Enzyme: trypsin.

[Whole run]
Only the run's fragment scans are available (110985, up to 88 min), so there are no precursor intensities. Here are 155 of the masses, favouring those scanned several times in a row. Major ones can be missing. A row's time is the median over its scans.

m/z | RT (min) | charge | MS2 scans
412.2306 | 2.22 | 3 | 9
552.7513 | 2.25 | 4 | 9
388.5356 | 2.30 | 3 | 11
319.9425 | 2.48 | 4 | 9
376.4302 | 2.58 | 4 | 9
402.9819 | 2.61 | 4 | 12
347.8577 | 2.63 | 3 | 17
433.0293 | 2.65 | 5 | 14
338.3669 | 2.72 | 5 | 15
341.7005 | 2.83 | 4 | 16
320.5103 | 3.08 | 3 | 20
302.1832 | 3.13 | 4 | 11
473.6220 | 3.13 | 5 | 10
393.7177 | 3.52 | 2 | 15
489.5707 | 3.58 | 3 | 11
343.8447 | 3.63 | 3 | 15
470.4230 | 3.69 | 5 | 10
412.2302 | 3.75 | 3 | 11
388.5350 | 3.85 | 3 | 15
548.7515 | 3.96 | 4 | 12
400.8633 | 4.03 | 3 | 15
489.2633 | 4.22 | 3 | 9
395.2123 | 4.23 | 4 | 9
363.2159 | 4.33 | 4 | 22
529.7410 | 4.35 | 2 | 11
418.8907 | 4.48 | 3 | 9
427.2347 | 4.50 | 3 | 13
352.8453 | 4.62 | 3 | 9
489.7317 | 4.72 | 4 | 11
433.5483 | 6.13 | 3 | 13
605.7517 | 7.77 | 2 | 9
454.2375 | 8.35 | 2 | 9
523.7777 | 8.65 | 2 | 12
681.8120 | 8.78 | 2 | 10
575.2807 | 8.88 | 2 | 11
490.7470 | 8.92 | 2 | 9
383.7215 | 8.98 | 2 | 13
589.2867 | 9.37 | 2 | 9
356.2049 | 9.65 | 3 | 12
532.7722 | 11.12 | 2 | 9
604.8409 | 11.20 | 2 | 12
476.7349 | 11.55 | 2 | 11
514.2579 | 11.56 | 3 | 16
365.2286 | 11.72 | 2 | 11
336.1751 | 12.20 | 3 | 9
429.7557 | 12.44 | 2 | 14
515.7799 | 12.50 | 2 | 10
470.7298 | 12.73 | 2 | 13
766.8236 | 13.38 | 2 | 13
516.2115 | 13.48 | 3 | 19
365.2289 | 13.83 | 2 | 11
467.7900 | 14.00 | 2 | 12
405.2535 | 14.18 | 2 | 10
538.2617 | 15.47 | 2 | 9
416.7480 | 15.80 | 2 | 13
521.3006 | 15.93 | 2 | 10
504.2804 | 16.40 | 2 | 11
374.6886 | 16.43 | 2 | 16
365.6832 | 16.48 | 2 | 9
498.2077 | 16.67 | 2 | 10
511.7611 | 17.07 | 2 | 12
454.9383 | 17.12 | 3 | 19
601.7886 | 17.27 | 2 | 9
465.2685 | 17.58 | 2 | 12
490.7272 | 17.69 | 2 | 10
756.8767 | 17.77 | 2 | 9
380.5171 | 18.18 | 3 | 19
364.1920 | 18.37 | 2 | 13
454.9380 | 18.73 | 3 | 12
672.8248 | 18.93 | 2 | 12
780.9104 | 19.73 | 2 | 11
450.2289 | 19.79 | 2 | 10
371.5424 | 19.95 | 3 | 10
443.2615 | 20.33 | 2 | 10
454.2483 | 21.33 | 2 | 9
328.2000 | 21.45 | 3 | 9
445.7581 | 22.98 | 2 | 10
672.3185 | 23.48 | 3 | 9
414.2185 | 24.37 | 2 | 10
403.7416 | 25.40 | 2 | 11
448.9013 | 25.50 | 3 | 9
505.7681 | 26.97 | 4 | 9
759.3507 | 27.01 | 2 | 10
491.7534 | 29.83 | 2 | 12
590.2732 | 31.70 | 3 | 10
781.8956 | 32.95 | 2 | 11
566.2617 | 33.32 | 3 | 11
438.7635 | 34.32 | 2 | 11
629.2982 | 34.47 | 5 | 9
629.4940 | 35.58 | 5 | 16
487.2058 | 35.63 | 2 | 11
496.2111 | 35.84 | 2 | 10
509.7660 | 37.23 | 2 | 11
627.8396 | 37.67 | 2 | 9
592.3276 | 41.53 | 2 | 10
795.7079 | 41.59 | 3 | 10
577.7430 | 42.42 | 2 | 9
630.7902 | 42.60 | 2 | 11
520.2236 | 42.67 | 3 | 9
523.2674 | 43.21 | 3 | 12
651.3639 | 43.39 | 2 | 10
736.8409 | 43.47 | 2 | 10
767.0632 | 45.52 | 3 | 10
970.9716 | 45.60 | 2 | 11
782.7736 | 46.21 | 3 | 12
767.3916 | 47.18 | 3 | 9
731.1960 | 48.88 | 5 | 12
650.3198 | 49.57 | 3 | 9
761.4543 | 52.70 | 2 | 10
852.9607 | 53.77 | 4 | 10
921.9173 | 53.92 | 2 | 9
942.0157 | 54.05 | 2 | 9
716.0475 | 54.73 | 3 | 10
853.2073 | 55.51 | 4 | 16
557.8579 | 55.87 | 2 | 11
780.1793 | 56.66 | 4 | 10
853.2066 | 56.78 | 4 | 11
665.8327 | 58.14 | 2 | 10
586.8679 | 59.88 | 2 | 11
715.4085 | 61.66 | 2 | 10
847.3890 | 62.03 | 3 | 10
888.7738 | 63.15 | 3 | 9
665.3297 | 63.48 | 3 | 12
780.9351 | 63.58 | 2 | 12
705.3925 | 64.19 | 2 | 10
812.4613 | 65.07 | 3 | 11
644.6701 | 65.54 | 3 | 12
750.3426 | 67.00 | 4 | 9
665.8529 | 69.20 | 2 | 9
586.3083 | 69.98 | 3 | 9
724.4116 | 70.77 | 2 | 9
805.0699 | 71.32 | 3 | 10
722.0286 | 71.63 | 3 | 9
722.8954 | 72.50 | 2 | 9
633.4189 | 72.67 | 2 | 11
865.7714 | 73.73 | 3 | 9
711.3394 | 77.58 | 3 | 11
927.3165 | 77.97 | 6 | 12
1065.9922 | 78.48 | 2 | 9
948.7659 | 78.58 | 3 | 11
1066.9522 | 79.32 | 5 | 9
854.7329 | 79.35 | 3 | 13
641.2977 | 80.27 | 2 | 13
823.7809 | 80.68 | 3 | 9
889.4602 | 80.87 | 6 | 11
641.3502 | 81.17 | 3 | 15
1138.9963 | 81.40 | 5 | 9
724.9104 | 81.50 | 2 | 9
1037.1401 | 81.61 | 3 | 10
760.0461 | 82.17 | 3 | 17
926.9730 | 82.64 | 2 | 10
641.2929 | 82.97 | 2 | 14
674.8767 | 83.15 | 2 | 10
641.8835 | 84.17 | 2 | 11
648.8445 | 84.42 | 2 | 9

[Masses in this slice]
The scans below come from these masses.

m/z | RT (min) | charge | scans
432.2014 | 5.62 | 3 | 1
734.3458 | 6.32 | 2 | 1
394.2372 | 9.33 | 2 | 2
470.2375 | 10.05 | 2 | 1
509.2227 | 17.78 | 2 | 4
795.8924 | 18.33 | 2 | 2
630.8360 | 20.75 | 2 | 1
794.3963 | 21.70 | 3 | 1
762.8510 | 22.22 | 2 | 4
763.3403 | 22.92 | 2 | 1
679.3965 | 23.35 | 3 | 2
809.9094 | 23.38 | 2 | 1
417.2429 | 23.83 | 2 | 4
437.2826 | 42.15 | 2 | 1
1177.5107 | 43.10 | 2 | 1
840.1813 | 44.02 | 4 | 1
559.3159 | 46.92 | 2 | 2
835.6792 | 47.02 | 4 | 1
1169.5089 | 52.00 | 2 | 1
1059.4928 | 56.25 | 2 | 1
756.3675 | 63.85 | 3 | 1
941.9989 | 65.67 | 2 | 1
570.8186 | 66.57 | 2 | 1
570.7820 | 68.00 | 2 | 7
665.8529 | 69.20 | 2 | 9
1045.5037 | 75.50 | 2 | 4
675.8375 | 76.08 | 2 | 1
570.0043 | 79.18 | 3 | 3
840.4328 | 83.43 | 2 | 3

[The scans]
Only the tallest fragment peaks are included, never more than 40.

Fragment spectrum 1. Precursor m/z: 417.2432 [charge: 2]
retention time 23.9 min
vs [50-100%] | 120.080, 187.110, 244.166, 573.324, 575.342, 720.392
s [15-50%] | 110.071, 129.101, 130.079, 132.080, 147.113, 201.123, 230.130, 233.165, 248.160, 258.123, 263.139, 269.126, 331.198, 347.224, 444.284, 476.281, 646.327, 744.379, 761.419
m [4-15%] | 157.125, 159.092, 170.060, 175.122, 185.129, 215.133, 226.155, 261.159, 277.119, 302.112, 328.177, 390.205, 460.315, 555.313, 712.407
Annotated peaks:
y1 +K: 147.113
y2 +P: 244.166
y3 +S: 331.198
y4 +I: 444.284
y5 +E: 573.324
y6 +F: 720.392
b2 +IF: 261.159
b3 +E: 390.205
y1-H2O: 129.101
y2-H2O: 226.155
y5-H2O: 555.313
a2: 233.165
imm F: 120.080
Candidate: IFEISPK (prob. 0.99)

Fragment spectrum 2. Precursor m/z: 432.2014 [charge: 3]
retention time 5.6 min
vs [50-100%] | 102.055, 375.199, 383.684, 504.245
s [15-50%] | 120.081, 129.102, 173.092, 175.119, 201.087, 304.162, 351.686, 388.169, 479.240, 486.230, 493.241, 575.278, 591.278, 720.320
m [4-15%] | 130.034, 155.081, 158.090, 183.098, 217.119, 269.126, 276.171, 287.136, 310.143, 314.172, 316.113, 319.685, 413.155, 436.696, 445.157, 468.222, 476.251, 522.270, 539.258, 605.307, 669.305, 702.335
Annotated peaks:
y1 +R: 175.119
y2 +E: 304.162
y3 +A: 375.199
y4 +E: 504.245
y5 +A: 575.278
b2 +FK: 276.171
b4 +AE: 476.251
b5 +D: 591.278
b6 +E: 720.320
y1-NH3: 158.090
y2-NH3: 287.136
y4-H2O: 486.230
internal AE-CO: 173.092
internal AE: 201.087
internal AED: 316.113
internal AEDE: 445.157
imm E: 102.055
imm F: 120.081
Candidate: FKAEDEAEAER (prob. 0.98)

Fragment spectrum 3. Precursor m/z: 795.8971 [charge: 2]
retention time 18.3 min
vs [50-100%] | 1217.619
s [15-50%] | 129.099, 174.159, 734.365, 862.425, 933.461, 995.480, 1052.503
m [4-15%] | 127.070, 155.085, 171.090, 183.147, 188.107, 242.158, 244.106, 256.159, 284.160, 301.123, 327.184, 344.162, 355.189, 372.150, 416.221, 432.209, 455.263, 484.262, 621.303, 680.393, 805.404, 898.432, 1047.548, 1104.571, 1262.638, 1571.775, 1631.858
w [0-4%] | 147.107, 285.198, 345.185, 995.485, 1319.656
Annotated peaks: no ion series assigned
Candidate: no reliable match

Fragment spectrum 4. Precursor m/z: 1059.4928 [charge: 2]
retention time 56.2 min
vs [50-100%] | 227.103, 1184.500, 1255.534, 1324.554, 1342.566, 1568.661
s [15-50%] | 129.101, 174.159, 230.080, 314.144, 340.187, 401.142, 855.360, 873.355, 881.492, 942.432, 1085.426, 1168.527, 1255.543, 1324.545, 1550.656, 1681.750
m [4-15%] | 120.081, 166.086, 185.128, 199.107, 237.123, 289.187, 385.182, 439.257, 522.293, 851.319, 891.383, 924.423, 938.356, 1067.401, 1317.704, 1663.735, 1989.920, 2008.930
Annotated peaks:
y1 +F: 166.086
y2 +A: 237.123
b2 +ND: 230.080
b4 +GN: 401.142
b8: 851.319
b9 +S: 938.356
b10 +F: 1085.426
b11 +V: 1184.500
b12 +A: 1255.534
b13 +S: 1342.566
b15 +PE: 1568.661
b16 +I: 1681.750
b13-H2O: 1324.554
b15-H2O: 1550.656
b16-H2O: 1663.735
internal PE-CO: 199.107
internal PE: 227.103
internal PEI: 340.187
internal PEIV: 439.257
imm F: 120.081
Candidate: NDGNPDTHSFVASPEIVTAF (prob. 0.99)

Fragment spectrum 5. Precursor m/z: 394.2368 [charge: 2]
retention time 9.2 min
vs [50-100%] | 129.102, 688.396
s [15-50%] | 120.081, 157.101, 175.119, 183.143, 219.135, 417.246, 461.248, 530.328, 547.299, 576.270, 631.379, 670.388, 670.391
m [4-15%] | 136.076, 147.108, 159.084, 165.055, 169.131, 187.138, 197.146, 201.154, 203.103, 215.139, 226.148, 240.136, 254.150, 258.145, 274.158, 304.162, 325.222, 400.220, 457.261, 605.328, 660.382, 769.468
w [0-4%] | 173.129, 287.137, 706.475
Annotated peaks:
y1 +R: 175.119
y2 +E: 304.162
y3 +L: 417.246
y4 +I: 530.328
y5 +T: 631.379
y6 +G: 688.396
b3 +VGT: 258.145
y2-NH3: 287.137
y3-NH3: 400.220
y6-H2O: 670.388
b3-H2O: 240.136
a2: 129.102
internal TI: 215.139
Candidate: VGTILER (prob. 0.99)

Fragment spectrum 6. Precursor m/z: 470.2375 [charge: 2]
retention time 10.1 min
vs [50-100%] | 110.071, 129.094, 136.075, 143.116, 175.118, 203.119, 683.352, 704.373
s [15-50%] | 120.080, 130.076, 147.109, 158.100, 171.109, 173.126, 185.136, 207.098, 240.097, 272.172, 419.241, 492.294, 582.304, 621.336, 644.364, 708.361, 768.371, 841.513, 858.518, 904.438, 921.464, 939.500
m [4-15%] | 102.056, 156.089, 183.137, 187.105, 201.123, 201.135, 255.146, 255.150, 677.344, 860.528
Annotated peaks:
y1 +R: 175.118
y2 +P: 272.172
y3 +F: 419.241
y4 +Y: 582.304
y5 +T: 683.352
y2-NH3: 255.146
b2-NH3: 240.097
imm F: 120.080
imm Y: 136.075
Candidate: QQTYFPR (prob. 0.99)

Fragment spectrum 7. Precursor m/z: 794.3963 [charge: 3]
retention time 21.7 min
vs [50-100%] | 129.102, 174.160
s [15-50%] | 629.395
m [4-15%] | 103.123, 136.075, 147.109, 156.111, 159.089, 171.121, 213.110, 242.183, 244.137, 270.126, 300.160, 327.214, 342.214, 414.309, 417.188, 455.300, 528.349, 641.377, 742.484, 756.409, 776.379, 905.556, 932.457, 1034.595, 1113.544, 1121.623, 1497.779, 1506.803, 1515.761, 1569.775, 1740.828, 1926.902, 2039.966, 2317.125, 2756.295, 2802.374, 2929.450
Annotated peaks:
y3 +PK[Trimethyl]K: 414.309
y4 +N: 528.349
y5 +T: 629.395
y6 +L: 742.484
y7 +Y: 905.556
y8 +E: 1034.595
y9 +S: 1121.623
y14: 1740.828
y15 +W: 1926.902
y16 +L: 2039.966
b3 +KNV: 342.214
b4 +L: 455.300
b5 +W: 641.377
b6 +D: 756.409
b9 +ENN: 1113.544
y1-H2O: 129.102
imm Y: 136.075
Candidate: KNVLWDENNM[Oxidation]SEYLTNPK[Trimethyl]K (prob. 0.85) / other (prob. 0.15)

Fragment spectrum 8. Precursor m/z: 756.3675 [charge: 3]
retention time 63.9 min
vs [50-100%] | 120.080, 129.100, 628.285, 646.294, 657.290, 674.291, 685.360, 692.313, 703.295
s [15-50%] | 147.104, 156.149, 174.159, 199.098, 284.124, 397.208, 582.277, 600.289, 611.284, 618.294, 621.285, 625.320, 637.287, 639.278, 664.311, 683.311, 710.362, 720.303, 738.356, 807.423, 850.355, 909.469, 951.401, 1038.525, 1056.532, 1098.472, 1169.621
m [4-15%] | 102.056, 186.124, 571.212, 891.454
Annotated peaks:
y5: 621.285
y7 +DN: 850.355
y8 +T: 951.401
y9 +F: 1098.472
b8: 909.469
b9 +F: 1056.532
b10 +L: 1169.621
b8-H2O: 891.454
b9-H2O: 1038.525
imm E: 102.056
imm F: 120.080
Candidate: LLLSHDETFLFTDNPFDDK (prob. 0.90)

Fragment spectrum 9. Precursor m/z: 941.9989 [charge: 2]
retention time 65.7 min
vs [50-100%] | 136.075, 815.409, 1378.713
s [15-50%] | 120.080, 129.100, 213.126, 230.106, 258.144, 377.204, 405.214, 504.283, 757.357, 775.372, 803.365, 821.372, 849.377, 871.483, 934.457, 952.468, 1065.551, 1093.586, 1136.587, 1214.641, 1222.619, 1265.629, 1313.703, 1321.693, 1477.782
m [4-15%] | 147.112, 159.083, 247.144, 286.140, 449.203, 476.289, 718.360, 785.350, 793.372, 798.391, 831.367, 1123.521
Annotated peaks:
y1 +K: 147.112
y5: 718.360
y6 +P: 815.409
y7 +H: 952.468
y8 +L: 1065.551
y9 +A: 1136.587
y10 +E: 1265.629
y11 +I: 1378.713
y12 +V: 1477.782
b3 +TGV: 258.144
b4 +F: 405.214
b5 +V: 504.283
a5: 476.289
internal VF: 247.144
imm F: 120.080
imm Y: 136.075
Candidate: TGVFVIEALHPFNFYK selected as M+1 (prob. 0.99)

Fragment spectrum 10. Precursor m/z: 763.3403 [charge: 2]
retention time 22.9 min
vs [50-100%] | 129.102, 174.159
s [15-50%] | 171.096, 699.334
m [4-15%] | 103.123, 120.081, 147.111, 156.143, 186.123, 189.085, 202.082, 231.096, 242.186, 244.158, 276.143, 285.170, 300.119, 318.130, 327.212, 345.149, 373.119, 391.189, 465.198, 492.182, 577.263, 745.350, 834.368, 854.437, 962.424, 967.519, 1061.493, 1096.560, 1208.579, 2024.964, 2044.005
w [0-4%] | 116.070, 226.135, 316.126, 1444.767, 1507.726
Annotated peaks:
y1 +K: 147.111
y3 +N[Deamidated]E: 391.189
y4 +W: 577.263
y6 +QE: 834.368
y7 +Q: 962.424
y8 +V: 1061.493
y9 +F: 1208.579
b2 +ST: 189.085
b3 +E: 318.130
b4 +F: 465.198
y1-H2O: 129.102
b3-H2O: 300.119
imm F: 120.081
Candidate: STEFVQQEWN[Deamidated]EK (prob. 0.90)

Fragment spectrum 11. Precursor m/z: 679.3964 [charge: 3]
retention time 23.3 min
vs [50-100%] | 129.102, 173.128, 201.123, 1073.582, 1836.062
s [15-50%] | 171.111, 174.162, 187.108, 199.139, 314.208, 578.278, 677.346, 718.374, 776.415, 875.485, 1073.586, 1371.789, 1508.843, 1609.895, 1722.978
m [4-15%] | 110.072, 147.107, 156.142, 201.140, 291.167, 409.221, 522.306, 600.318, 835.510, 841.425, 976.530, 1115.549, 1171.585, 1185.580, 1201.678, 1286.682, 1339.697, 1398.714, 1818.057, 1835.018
Annotated peaks:
y3 +GSK: 291.167
y6 +SAE: 578.278
y7 +V: 677.346
y8 +V: 776.415
y9 +V: 875.485
y10 +T: 976.530
y11 +P: 1073.582
y12 +K: 1201.678
y14 +GL: 1371.789
y15 +H: 1508.843
y16 +T: 1609.895
y17 +I: 1722.978
y18 +I: 1836.062
b2 +TV: 201.123
b3 +I: 314.208
b8: 835.510
y1-H2O: 129.102
y18-H2O: 1818.057
a2: 173.128
internal VS: 187.108
internal ITHG: 409.221
imm H: 110.072
Candidate: TVIITHGLKPTVVVSAEGSK (prob. 0.99)

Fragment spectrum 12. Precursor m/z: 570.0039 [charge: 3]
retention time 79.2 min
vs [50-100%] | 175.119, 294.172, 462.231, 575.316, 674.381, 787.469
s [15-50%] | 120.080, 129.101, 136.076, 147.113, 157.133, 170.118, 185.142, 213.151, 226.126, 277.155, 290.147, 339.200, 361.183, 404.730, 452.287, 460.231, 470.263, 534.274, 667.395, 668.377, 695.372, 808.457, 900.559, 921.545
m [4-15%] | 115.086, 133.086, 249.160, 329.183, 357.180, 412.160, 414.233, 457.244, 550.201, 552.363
Annotated peaks:
y1 +R: 175.119
y2 +D: 290.147
y3 +A: 361.183
y4 +T: 462.231
y5 +L: 575.316
y6 +V: 674.381
y7 +I: 787.469
y8 +L: 900.559
b5: 470.263
b7 +PQ: 695.372
b8 +L: 808.457
b9 +L: 921.545
y6-NH3^2+: 329.183
a2: 157.133
internal AEGV: 357.180
internal PQLL: 452.287
Candidate: IAEGVPQLLIVLTADR (prob. 0.99)

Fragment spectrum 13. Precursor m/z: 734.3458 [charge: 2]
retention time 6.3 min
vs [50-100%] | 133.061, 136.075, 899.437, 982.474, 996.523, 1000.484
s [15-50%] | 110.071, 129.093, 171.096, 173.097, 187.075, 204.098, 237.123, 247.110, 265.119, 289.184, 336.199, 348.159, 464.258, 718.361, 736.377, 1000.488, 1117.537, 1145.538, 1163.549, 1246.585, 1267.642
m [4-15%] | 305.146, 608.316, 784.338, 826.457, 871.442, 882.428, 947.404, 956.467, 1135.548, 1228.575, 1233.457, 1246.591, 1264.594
Annotated peaks:
y1 +N: 133.061
y2 +A: 204.098
y3 +T: 305.146
y8: 947.404
b3 +VVH: 336.199
b4 +Q: 464.258
b6 +GS: 608.316
b7 +Q: 736.377
b8 +Y: 899.437
b9 +T: 1000.484
b10 +Y: 1163.549
b11 +T: 1264.594
b7-H2O: 718.361
b9-H2O: 982.474
b10-H2O: 1145.538
b11-H2O: 1246.585
a8: 871.442
a10: 1135.548
internal YT-CO: 237.123
internal YT-H2O: 247.110
internal YT: 265.119
imm H: 110.071
imm Y: 136.075
Candidate: VVHQGSQYTYTAN (prob. 0.99)

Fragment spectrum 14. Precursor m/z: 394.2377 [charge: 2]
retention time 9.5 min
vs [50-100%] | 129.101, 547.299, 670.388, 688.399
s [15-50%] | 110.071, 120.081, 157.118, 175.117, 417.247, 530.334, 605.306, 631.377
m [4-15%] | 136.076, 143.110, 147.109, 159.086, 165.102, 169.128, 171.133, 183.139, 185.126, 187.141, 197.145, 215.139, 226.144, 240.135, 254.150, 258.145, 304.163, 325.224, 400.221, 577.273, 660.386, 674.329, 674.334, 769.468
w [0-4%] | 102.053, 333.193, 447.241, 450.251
Same precursor as scan 5 and at about the same time. Recurring here: that scan's b3, y1, y2, y3, y4, y5 and y6.
Annotated peaks:
y1 +R: 175.117
y2 +E: 304.163
y3 +L: 417.247
y4 +I: 530.334
y5 +T: 631.377
y6 +G: 688.399
b3 +VGT: 258.145
y3-NH3: 400.221
y6-H2O: 670.388
b3-H2O: 240.135
a2: 129.101
internal TI: 215.139
Candidate: VGTILER (prob. 0.99)

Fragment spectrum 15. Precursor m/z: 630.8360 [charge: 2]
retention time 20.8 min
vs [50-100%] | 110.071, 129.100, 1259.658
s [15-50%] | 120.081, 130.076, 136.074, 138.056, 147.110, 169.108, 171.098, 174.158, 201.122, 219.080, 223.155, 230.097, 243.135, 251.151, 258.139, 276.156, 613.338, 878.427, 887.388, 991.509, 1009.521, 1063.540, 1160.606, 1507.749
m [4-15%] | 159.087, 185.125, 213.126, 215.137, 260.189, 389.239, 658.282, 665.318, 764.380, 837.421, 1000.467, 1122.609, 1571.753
Annotated peaks:
y1 +K: 147.110
y8: 1009.521
y9 +L: 1122.609
b2 +HL: 251.151
b5 +DYE: 658.282
b7 +TQ: 887.388
b8 +I: 1000.467
y1-H2O: 129.100
y8-H2O: 991.509
a2: 223.155
precursor: 1259.658
imm H: 110.071
imm Y: 136.074
Candidate: HLDYETQILK selected as M+1 (prob. 0.99)

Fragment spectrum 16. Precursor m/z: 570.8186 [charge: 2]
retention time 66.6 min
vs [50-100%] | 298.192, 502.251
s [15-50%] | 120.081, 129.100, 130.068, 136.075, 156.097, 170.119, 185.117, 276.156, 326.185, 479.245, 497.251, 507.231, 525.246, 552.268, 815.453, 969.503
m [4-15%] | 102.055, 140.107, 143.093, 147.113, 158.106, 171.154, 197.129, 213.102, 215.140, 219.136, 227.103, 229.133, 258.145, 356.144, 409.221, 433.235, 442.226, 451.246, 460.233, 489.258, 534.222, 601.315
Annotated peaks:
y1 +K: 147.113
y2 +E: 276.156
y4 +PE: 502.251
y5 +V: 601.315
y7 +TL: 815.453
b1 +[Delta:H(2)C(2)]-L: 140.107
b2 +W: 326.185
y2-H2O: 258.145
b3-H2O: 409.221
a2: 298.192
internal PEE: 356.144
imm E: 102.055
Candidate: [Delta:H(2)C(2)]-LWTLVPEEK (prob. 0.80) / other (prob. 0.20)

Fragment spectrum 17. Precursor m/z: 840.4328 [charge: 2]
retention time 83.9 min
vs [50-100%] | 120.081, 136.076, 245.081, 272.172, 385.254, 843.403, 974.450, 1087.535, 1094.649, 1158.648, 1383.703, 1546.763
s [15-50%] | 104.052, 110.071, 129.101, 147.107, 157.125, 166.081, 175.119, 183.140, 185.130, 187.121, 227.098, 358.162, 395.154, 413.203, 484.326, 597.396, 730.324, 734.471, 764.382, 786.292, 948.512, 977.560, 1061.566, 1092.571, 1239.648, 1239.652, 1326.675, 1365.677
Annotated peaks:
y6: 764.382
y8 +AL: 948.512
y10 +PL: 1158.648
b2 +ED: 245.081
b3 +L: 358.162
y1-H2O: 129.101
y10-CH4SO: 1094.649
imm M: 104.052
imm Y: 136.076
Candidate: EDLYPLALLM[Oxidation]DELK selected as M+1 (prob. 0.70) / other (prob. 0.30)

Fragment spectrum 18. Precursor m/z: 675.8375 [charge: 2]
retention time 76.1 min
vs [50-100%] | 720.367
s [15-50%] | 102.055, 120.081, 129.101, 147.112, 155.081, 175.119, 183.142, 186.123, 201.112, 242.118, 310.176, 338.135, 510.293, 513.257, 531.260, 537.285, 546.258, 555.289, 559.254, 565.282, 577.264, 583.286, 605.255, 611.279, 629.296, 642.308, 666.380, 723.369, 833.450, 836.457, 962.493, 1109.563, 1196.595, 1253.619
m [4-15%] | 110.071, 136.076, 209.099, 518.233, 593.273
Annotated peaks:
y1 +R: 175.119
y6: 720.367
y7 +L: 833.450
y8 +E: 962.493
y9 +F: 1109.563
y9^2+: 555.289
y10 +S: 1196.595
y11 +G: 1253.619
b2 +PG: 155.081
b3 +S: 242.118
b5 +FE: 518.233
internal PYGVE: 546.258
imm E: 102.055
imm F: 120.081
imm Y: 136.076
Candidate: PGSFELPYGVER (prob. 0.99)

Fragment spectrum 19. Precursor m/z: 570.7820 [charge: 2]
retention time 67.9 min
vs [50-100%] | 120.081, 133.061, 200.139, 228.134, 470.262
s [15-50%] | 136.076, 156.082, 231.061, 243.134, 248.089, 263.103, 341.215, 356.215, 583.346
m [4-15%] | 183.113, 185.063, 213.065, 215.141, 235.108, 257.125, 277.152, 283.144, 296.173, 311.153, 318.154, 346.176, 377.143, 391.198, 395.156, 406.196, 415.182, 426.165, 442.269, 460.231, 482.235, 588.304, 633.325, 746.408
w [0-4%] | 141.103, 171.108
Annotated peaks:
y1 +N: 133.061
y2 +D: 248.089
y3 +F: 395.156
b2 +NI: 228.134
b3 +I: 341.215
b4 +E: 470.262
b5 +L: 583.346
b6 +Y: 746.408
y2-NH3: 231.061
y3-H2O: 377.143
a2: 200.139
a4: 442.269
internal IE-CO: 215.141
internal FD-CO: 235.108
internal IE: 243.134
internal FD: 263.103
internal LY: 277.152
internal ELY: 406.196
internal YFD: 426.165
imm F: 120.081
imm Y: 136.076
Candidate: NIIELYFDN (prob. 0.99)

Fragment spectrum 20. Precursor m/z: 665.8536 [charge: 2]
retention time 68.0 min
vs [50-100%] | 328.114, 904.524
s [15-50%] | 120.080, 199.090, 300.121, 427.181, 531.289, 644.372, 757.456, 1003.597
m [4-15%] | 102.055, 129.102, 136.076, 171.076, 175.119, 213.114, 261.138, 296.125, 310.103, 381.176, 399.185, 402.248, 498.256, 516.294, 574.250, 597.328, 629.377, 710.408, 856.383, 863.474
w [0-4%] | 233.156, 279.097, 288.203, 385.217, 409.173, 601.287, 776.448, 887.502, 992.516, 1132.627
Annotated peaks:
y1 +R: 175.119
y2 +L: 288.203
y3 +N: 402.248
y4 +E: 531.289
y5 +L: 644.372
y6 +L: 757.456
y7 +F: 904.524
y8 +V: 1003.597
y9 +E: 1132.627
b3 +[Delta:H(2)C(2)]-DGE: 328.114
b4 +V: 427.181
b5 +F: 574.250
y3-NH3: 385.217
y7-NH3: 887.502
b3-H2O: 310.103
b4-H2O: 409.173
a2: 171.076
a3: 300.121
a4: 399.185
imm E: 102.055
imm F: 120.080
Candidate: [Delta:H(2)C(2)]-DGEVFLLENLR (prob. 0.80) / other (prob. 0.20)

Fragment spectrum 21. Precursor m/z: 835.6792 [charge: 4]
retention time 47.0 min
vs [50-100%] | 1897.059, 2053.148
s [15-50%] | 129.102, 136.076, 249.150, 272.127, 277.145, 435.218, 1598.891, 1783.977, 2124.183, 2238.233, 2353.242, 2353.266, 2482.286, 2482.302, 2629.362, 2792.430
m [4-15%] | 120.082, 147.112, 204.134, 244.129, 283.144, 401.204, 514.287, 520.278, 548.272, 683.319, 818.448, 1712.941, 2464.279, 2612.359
Annotated peaks:
y1 +K: 147.112
y18: 1783.977
y19 +I: 1897.059
y21 +GV: 2053.148
y22 +A: 2124.183
y23 +N: 2238.233
y24 +D: 2353.266
y25 +E: 2482.302
y26 +F: 2629.362
y27 +Y: 2792.430
b3 +DGV: 272.127
b5 +YL: 548.272
y1-H2O: 129.102
y25-H2O: 2464.279
y26-NH3: 2612.359
a3: 244.129
a5: 520.278
imm F: 120.082
imm Y: 136.076
Candidate: DGVYLYFEDNAGVIVNPKGEMKGSAITGPVAK (prob. 0.90)

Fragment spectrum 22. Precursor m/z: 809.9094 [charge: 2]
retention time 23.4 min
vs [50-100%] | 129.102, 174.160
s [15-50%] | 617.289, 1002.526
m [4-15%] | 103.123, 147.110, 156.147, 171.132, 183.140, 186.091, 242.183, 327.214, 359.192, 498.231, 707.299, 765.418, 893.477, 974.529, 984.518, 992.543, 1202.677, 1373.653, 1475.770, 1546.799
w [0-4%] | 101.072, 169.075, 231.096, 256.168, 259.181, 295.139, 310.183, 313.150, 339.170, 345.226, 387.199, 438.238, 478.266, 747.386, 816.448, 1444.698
Annotated peaks:
y6: 617.289
b8: 816.448
b9 +W: 1002.526
y2-NH3: 231.096
y13-H2O: 1373.653
b9-H2O: 984.518
a9: 974.529
imm Q: 101.072
Candidate: KVTITESGWPSQGQT (prob. 0.60) / other (prob. 0.40)

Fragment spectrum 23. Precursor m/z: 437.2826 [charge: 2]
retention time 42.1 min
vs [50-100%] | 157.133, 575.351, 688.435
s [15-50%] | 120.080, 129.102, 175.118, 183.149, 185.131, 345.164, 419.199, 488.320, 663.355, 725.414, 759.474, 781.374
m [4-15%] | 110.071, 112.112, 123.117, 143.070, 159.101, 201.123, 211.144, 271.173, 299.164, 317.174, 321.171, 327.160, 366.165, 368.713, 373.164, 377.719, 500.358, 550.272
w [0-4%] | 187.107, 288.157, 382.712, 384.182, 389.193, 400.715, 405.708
Annotated peaks:
y1 +R: 175.118
y4 +SLI: 488.320
y5 +S: 575.351
y6 +I: 688.435
y7 +A: 759.474
b2 +LA: 185.131
y2-NH3: 271.173
a2: 157.133
internal IS: 201.123
internal ISS: 288.157
Candidate: LAISSLIR selected as M+1 (prob. 0.99)

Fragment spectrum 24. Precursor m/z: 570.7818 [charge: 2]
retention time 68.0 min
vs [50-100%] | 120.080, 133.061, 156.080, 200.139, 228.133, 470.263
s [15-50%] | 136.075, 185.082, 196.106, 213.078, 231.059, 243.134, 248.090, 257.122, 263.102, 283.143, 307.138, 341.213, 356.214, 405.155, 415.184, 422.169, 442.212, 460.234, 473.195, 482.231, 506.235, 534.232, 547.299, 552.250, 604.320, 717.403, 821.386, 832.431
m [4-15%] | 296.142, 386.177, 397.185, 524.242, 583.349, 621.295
The same precursor as scan 19 and at about the same time. The peaks in common include scan 19's b2, b3, b4, b5, y1 and y2.
Annotated peaks:
y1 +N: 133.061
y2 +D: 248.090
b2 +NI: 228.133
b3 +I: 341.213
b4 +E: 470.263
b5 +L: 583.349
y2-NH3: 231.059
a2: 200.139
internal IE: 243.134
internal FD: 263.102
imm F: 120.080
imm Y: 136.075
Candidate: NIIELYFDN (prob. 0.99)

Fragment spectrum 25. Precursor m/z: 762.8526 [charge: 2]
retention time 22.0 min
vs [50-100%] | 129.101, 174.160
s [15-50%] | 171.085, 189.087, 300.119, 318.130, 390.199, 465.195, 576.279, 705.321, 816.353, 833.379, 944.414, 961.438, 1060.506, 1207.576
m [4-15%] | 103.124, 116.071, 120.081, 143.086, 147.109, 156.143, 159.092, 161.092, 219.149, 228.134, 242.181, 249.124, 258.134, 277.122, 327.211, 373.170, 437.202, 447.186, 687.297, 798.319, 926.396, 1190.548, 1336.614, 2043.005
Compared with scan 10, this peptide measures about 0.98 Da lighter. Recurring here: that scan's b2, b3 and b4. Shifted by that mass: scan 10's y4 to 576.279, y6 to 833.379, y7 to 961.438, y8 to 1060.506.
Annotated peaks:
y3 +NEK: 390.199
y4 +W: 576.279
y5 +E: 705.321
y6 +Q: 833.379
y7 +Q: 961.438
y8 +V: 1060.506
y9 +F: 1207.576
y10 +E: 1336.614
b2 +ST: 189.087
b3 +E: 318.130
b4 +F: 465.195
y1-H2O: 129.101
y3-NH3: 373.170
y6-NH3: 816.353
y7-NH3: 944.414
y9-NH3: 1190.548
b3-H2O: 300.119
b4-H2O: 447.186
a2: 161.092
a4: 437.202
internal VQ: 228.134
imm F: 120.081
imm W: 159.092
Candidate: STEFVQQEWNEK (prob. 0.99)

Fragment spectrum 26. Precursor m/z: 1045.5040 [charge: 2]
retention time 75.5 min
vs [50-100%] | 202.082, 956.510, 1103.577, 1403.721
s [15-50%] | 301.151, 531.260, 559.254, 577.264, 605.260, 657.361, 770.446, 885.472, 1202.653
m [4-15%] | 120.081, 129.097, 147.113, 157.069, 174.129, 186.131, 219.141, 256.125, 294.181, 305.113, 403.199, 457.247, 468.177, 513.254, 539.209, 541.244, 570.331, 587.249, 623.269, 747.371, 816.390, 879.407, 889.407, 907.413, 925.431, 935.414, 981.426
Annotated peaks: no ion series assigned
Candidate: no confident match

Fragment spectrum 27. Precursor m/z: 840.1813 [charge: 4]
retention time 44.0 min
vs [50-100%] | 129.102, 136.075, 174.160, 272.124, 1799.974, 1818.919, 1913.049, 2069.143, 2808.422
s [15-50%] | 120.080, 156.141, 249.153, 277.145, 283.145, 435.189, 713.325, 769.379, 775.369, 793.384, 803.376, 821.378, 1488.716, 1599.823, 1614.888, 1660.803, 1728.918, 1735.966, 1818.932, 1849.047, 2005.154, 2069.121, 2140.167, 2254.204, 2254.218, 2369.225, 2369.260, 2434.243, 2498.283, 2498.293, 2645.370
Annotated peaks:
y18: 1799.974
y19 +I: 1913.049
y21 +GV: 2069.143
y22 +A: 2140.167
y23 +N: 2254.218
y24 +D: 2369.260
y25 +E: 2498.293
y26 +F: 2645.370
y27 +Y: 2808.422
b3 +DGV: 272.124
b4 +Y: 435.189
y1-H2O: 129.102
y18-CH4SO: 1735.966
y19-CH4SO: 1849.047
y21-CH4SO: 2005.154
imm F: 120.080
imm Y: 136.075
Candidate: DGVYLYFEDNAGVIVNPKGEM[Oxidation]KGSAITGPVAK selected as M+2 (prob. 0.70) / DGVYLYFEDNAGVIVNP[Oxidation]KGEMKGSAITGPVAK selected as M+2 (prob. 0.10) / DGVYLYFEDNAGVIVNPKGEMKGSAITGP[Oxidation]VAK selected as M+2 (prob. 0.10)
Too few site-determining ions to place the modification firmly.

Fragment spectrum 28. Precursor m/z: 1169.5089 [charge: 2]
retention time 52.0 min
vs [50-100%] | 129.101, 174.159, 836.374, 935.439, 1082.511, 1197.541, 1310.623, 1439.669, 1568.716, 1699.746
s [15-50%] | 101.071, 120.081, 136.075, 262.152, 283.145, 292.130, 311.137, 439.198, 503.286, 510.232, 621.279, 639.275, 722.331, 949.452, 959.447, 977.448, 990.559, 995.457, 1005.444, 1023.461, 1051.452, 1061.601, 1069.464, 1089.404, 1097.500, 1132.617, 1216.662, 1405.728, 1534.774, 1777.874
Annotated peaks:
y2 +SR: 262.152
y5 +TEE: 621.279
y6 +T: 722.331
y7 +N: 836.374
y8 +V: 935.439
y9 +F: 1082.511
y10 +D: 1197.541
y11 +L: 1310.623
y12 +E: 1439.669
y13 +E: 1568.716
y14 +M: 1699.746
b2 +FY: 311.137
b3 +Q: 439.198
b4 +A: 510.232
b5 +E: 639.275
y17-H2O^2+: 1005.444
a2: 283.145
internal YQ: 292.130
imm Q: 101.071
imm F: 120.081
imm Y: 136.075
Candidate: FYQAEMEELDFVNTTEESR (prob. 0.99)

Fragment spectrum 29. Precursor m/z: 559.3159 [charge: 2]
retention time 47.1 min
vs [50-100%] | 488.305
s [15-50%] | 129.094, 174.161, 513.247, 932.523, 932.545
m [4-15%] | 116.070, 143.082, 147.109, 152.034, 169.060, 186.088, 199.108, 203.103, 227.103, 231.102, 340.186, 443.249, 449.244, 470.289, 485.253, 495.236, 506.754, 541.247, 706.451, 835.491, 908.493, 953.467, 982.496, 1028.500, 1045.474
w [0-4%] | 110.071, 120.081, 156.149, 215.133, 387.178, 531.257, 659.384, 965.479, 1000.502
Annotated peaks:
y6: 706.451
y7 +E: 835.491
y8 +P: 932.545
b2 +GQ: 186.088
b2-NH3: 169.060
imm F: 120.081
Candidate: GQPELVSFLK (prob. 0.70) / other (prob. 0.30)

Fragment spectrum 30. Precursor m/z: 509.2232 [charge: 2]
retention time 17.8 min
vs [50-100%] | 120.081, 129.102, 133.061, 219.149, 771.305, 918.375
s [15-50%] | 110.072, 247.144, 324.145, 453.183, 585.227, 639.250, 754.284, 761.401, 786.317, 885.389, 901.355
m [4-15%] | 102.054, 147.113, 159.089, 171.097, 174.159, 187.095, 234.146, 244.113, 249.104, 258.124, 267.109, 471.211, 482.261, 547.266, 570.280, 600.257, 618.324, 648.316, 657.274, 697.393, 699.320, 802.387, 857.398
Annotated peaks:
y1 +N: 133.061
y5: 585.227
y6 +W: 771.305
y7 +F: 918.375
b2 +VF: 247.144
b4 +WH: 570.280
b5 +E: 699.320
b7 +GE: 885.389
y6-NH3: 754.284
y7-NH3: 901.355
a2: 219.149
a7: 857.398
internal HE: 267.109
internal WH: 324.145
internal FWH: 471.211
internal FWHE: 600.257
imm E: 102.054
imm H: 110.072
imm F: 120.081
imm W: 159.089
Candidate: VFWHEGEN (prob. 0.99)

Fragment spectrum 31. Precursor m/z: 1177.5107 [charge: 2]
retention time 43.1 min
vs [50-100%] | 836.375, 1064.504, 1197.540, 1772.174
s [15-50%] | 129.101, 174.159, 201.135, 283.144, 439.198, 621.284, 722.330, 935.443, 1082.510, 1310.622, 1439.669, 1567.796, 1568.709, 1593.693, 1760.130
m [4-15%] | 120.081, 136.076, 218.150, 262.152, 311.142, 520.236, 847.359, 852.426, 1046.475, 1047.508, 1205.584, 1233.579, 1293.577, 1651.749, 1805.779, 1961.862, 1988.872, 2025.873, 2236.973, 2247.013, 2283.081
Against scan 28, this peptide measures about 16.00 Da heavier. The peaks in common include that scan's y6, y7, y8, y9, y10, y11, y12 and y13.
Annotated peaks:
y2 +SR: 262.152
y4 +EE: 520.236
y5 +T: 621.284
y6 +T: 722.330
y7 +N: 836.375
y8 +V: 935.443
y9 +F: 1082.510
y10 +D: 1197.540
y11 +L: 1310.622
y12 +E: 1439.669
y13 +E: 1568.709
b2 +FY: 311.142
b3 +Q: 439.198
y9-H2O: 1064.504
y14-CH4SO: 1651.749
y17-H2O: 2025.873
a2: 283.144
imm F: 120.081
imm Y: 136.076
Candidate: FYQAEM[Oxidation]EELDFVNTTEESR (prob. 0.99)

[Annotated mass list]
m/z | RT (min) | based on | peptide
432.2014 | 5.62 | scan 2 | FKAEDEAEAER
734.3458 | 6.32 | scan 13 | VVHQGSQYTYTAN
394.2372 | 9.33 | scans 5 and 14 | VGTILER
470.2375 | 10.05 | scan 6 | QQTYFPR
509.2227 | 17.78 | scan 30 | VFWHEGEN
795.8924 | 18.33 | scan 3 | unassigned
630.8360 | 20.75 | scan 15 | HLDYETQILK selected as M+1
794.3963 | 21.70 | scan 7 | KNVLWDENNM[Oxidation]SEYLTNPK[Trimethyl]K
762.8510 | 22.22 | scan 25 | STEFVQQEWNEK
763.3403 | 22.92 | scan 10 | STEFVQQEWN[Deamidated]EK
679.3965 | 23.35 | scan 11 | TVIITHGLKPTVVVSAEGSK
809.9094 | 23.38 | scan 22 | KVTITESGWPSQGQT (uncertain)
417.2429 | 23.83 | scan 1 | IFEISPK
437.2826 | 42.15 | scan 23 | LAISSLIR selected as M+1
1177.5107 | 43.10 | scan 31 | FYQAEM[Oxidation]EELDFVNTTEESR
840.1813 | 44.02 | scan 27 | DGVYLYFEDNAGVIVNPKGEM[Oxidation]KGSAITGPVAK selected as M+2 (site uncertain)
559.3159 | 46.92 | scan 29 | GQPELVSFLK (uncertain)
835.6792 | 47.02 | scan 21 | DGVYLYFEDNAGVIVNPKGEMKGSAITGPVAK
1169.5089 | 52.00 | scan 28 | FYQAEMEELDFVNTTEESR
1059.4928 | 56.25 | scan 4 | NDGNPDTHSFVASPEIVTAF
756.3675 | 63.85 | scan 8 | LLLSHDETFLFTDNPFDDK
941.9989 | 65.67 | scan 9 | TGVFVIEALHPFNFYK selected as M+1
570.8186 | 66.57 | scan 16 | [Delta:H(2)C(2)]-LWTLVPEEK (uncertain)
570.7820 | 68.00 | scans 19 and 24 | NIIELYFDN
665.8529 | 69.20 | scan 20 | [Delta:H(2)C(2)]-DGEVFLLENLR (uncertain)
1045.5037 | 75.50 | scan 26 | unassigned
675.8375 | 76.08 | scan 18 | PGSFELPYGVER
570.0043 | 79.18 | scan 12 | IAEGVPQLLIVLTADR
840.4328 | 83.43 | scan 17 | EDLYPLALLM[Oxidation]DELK selected as M+1 (uncertain)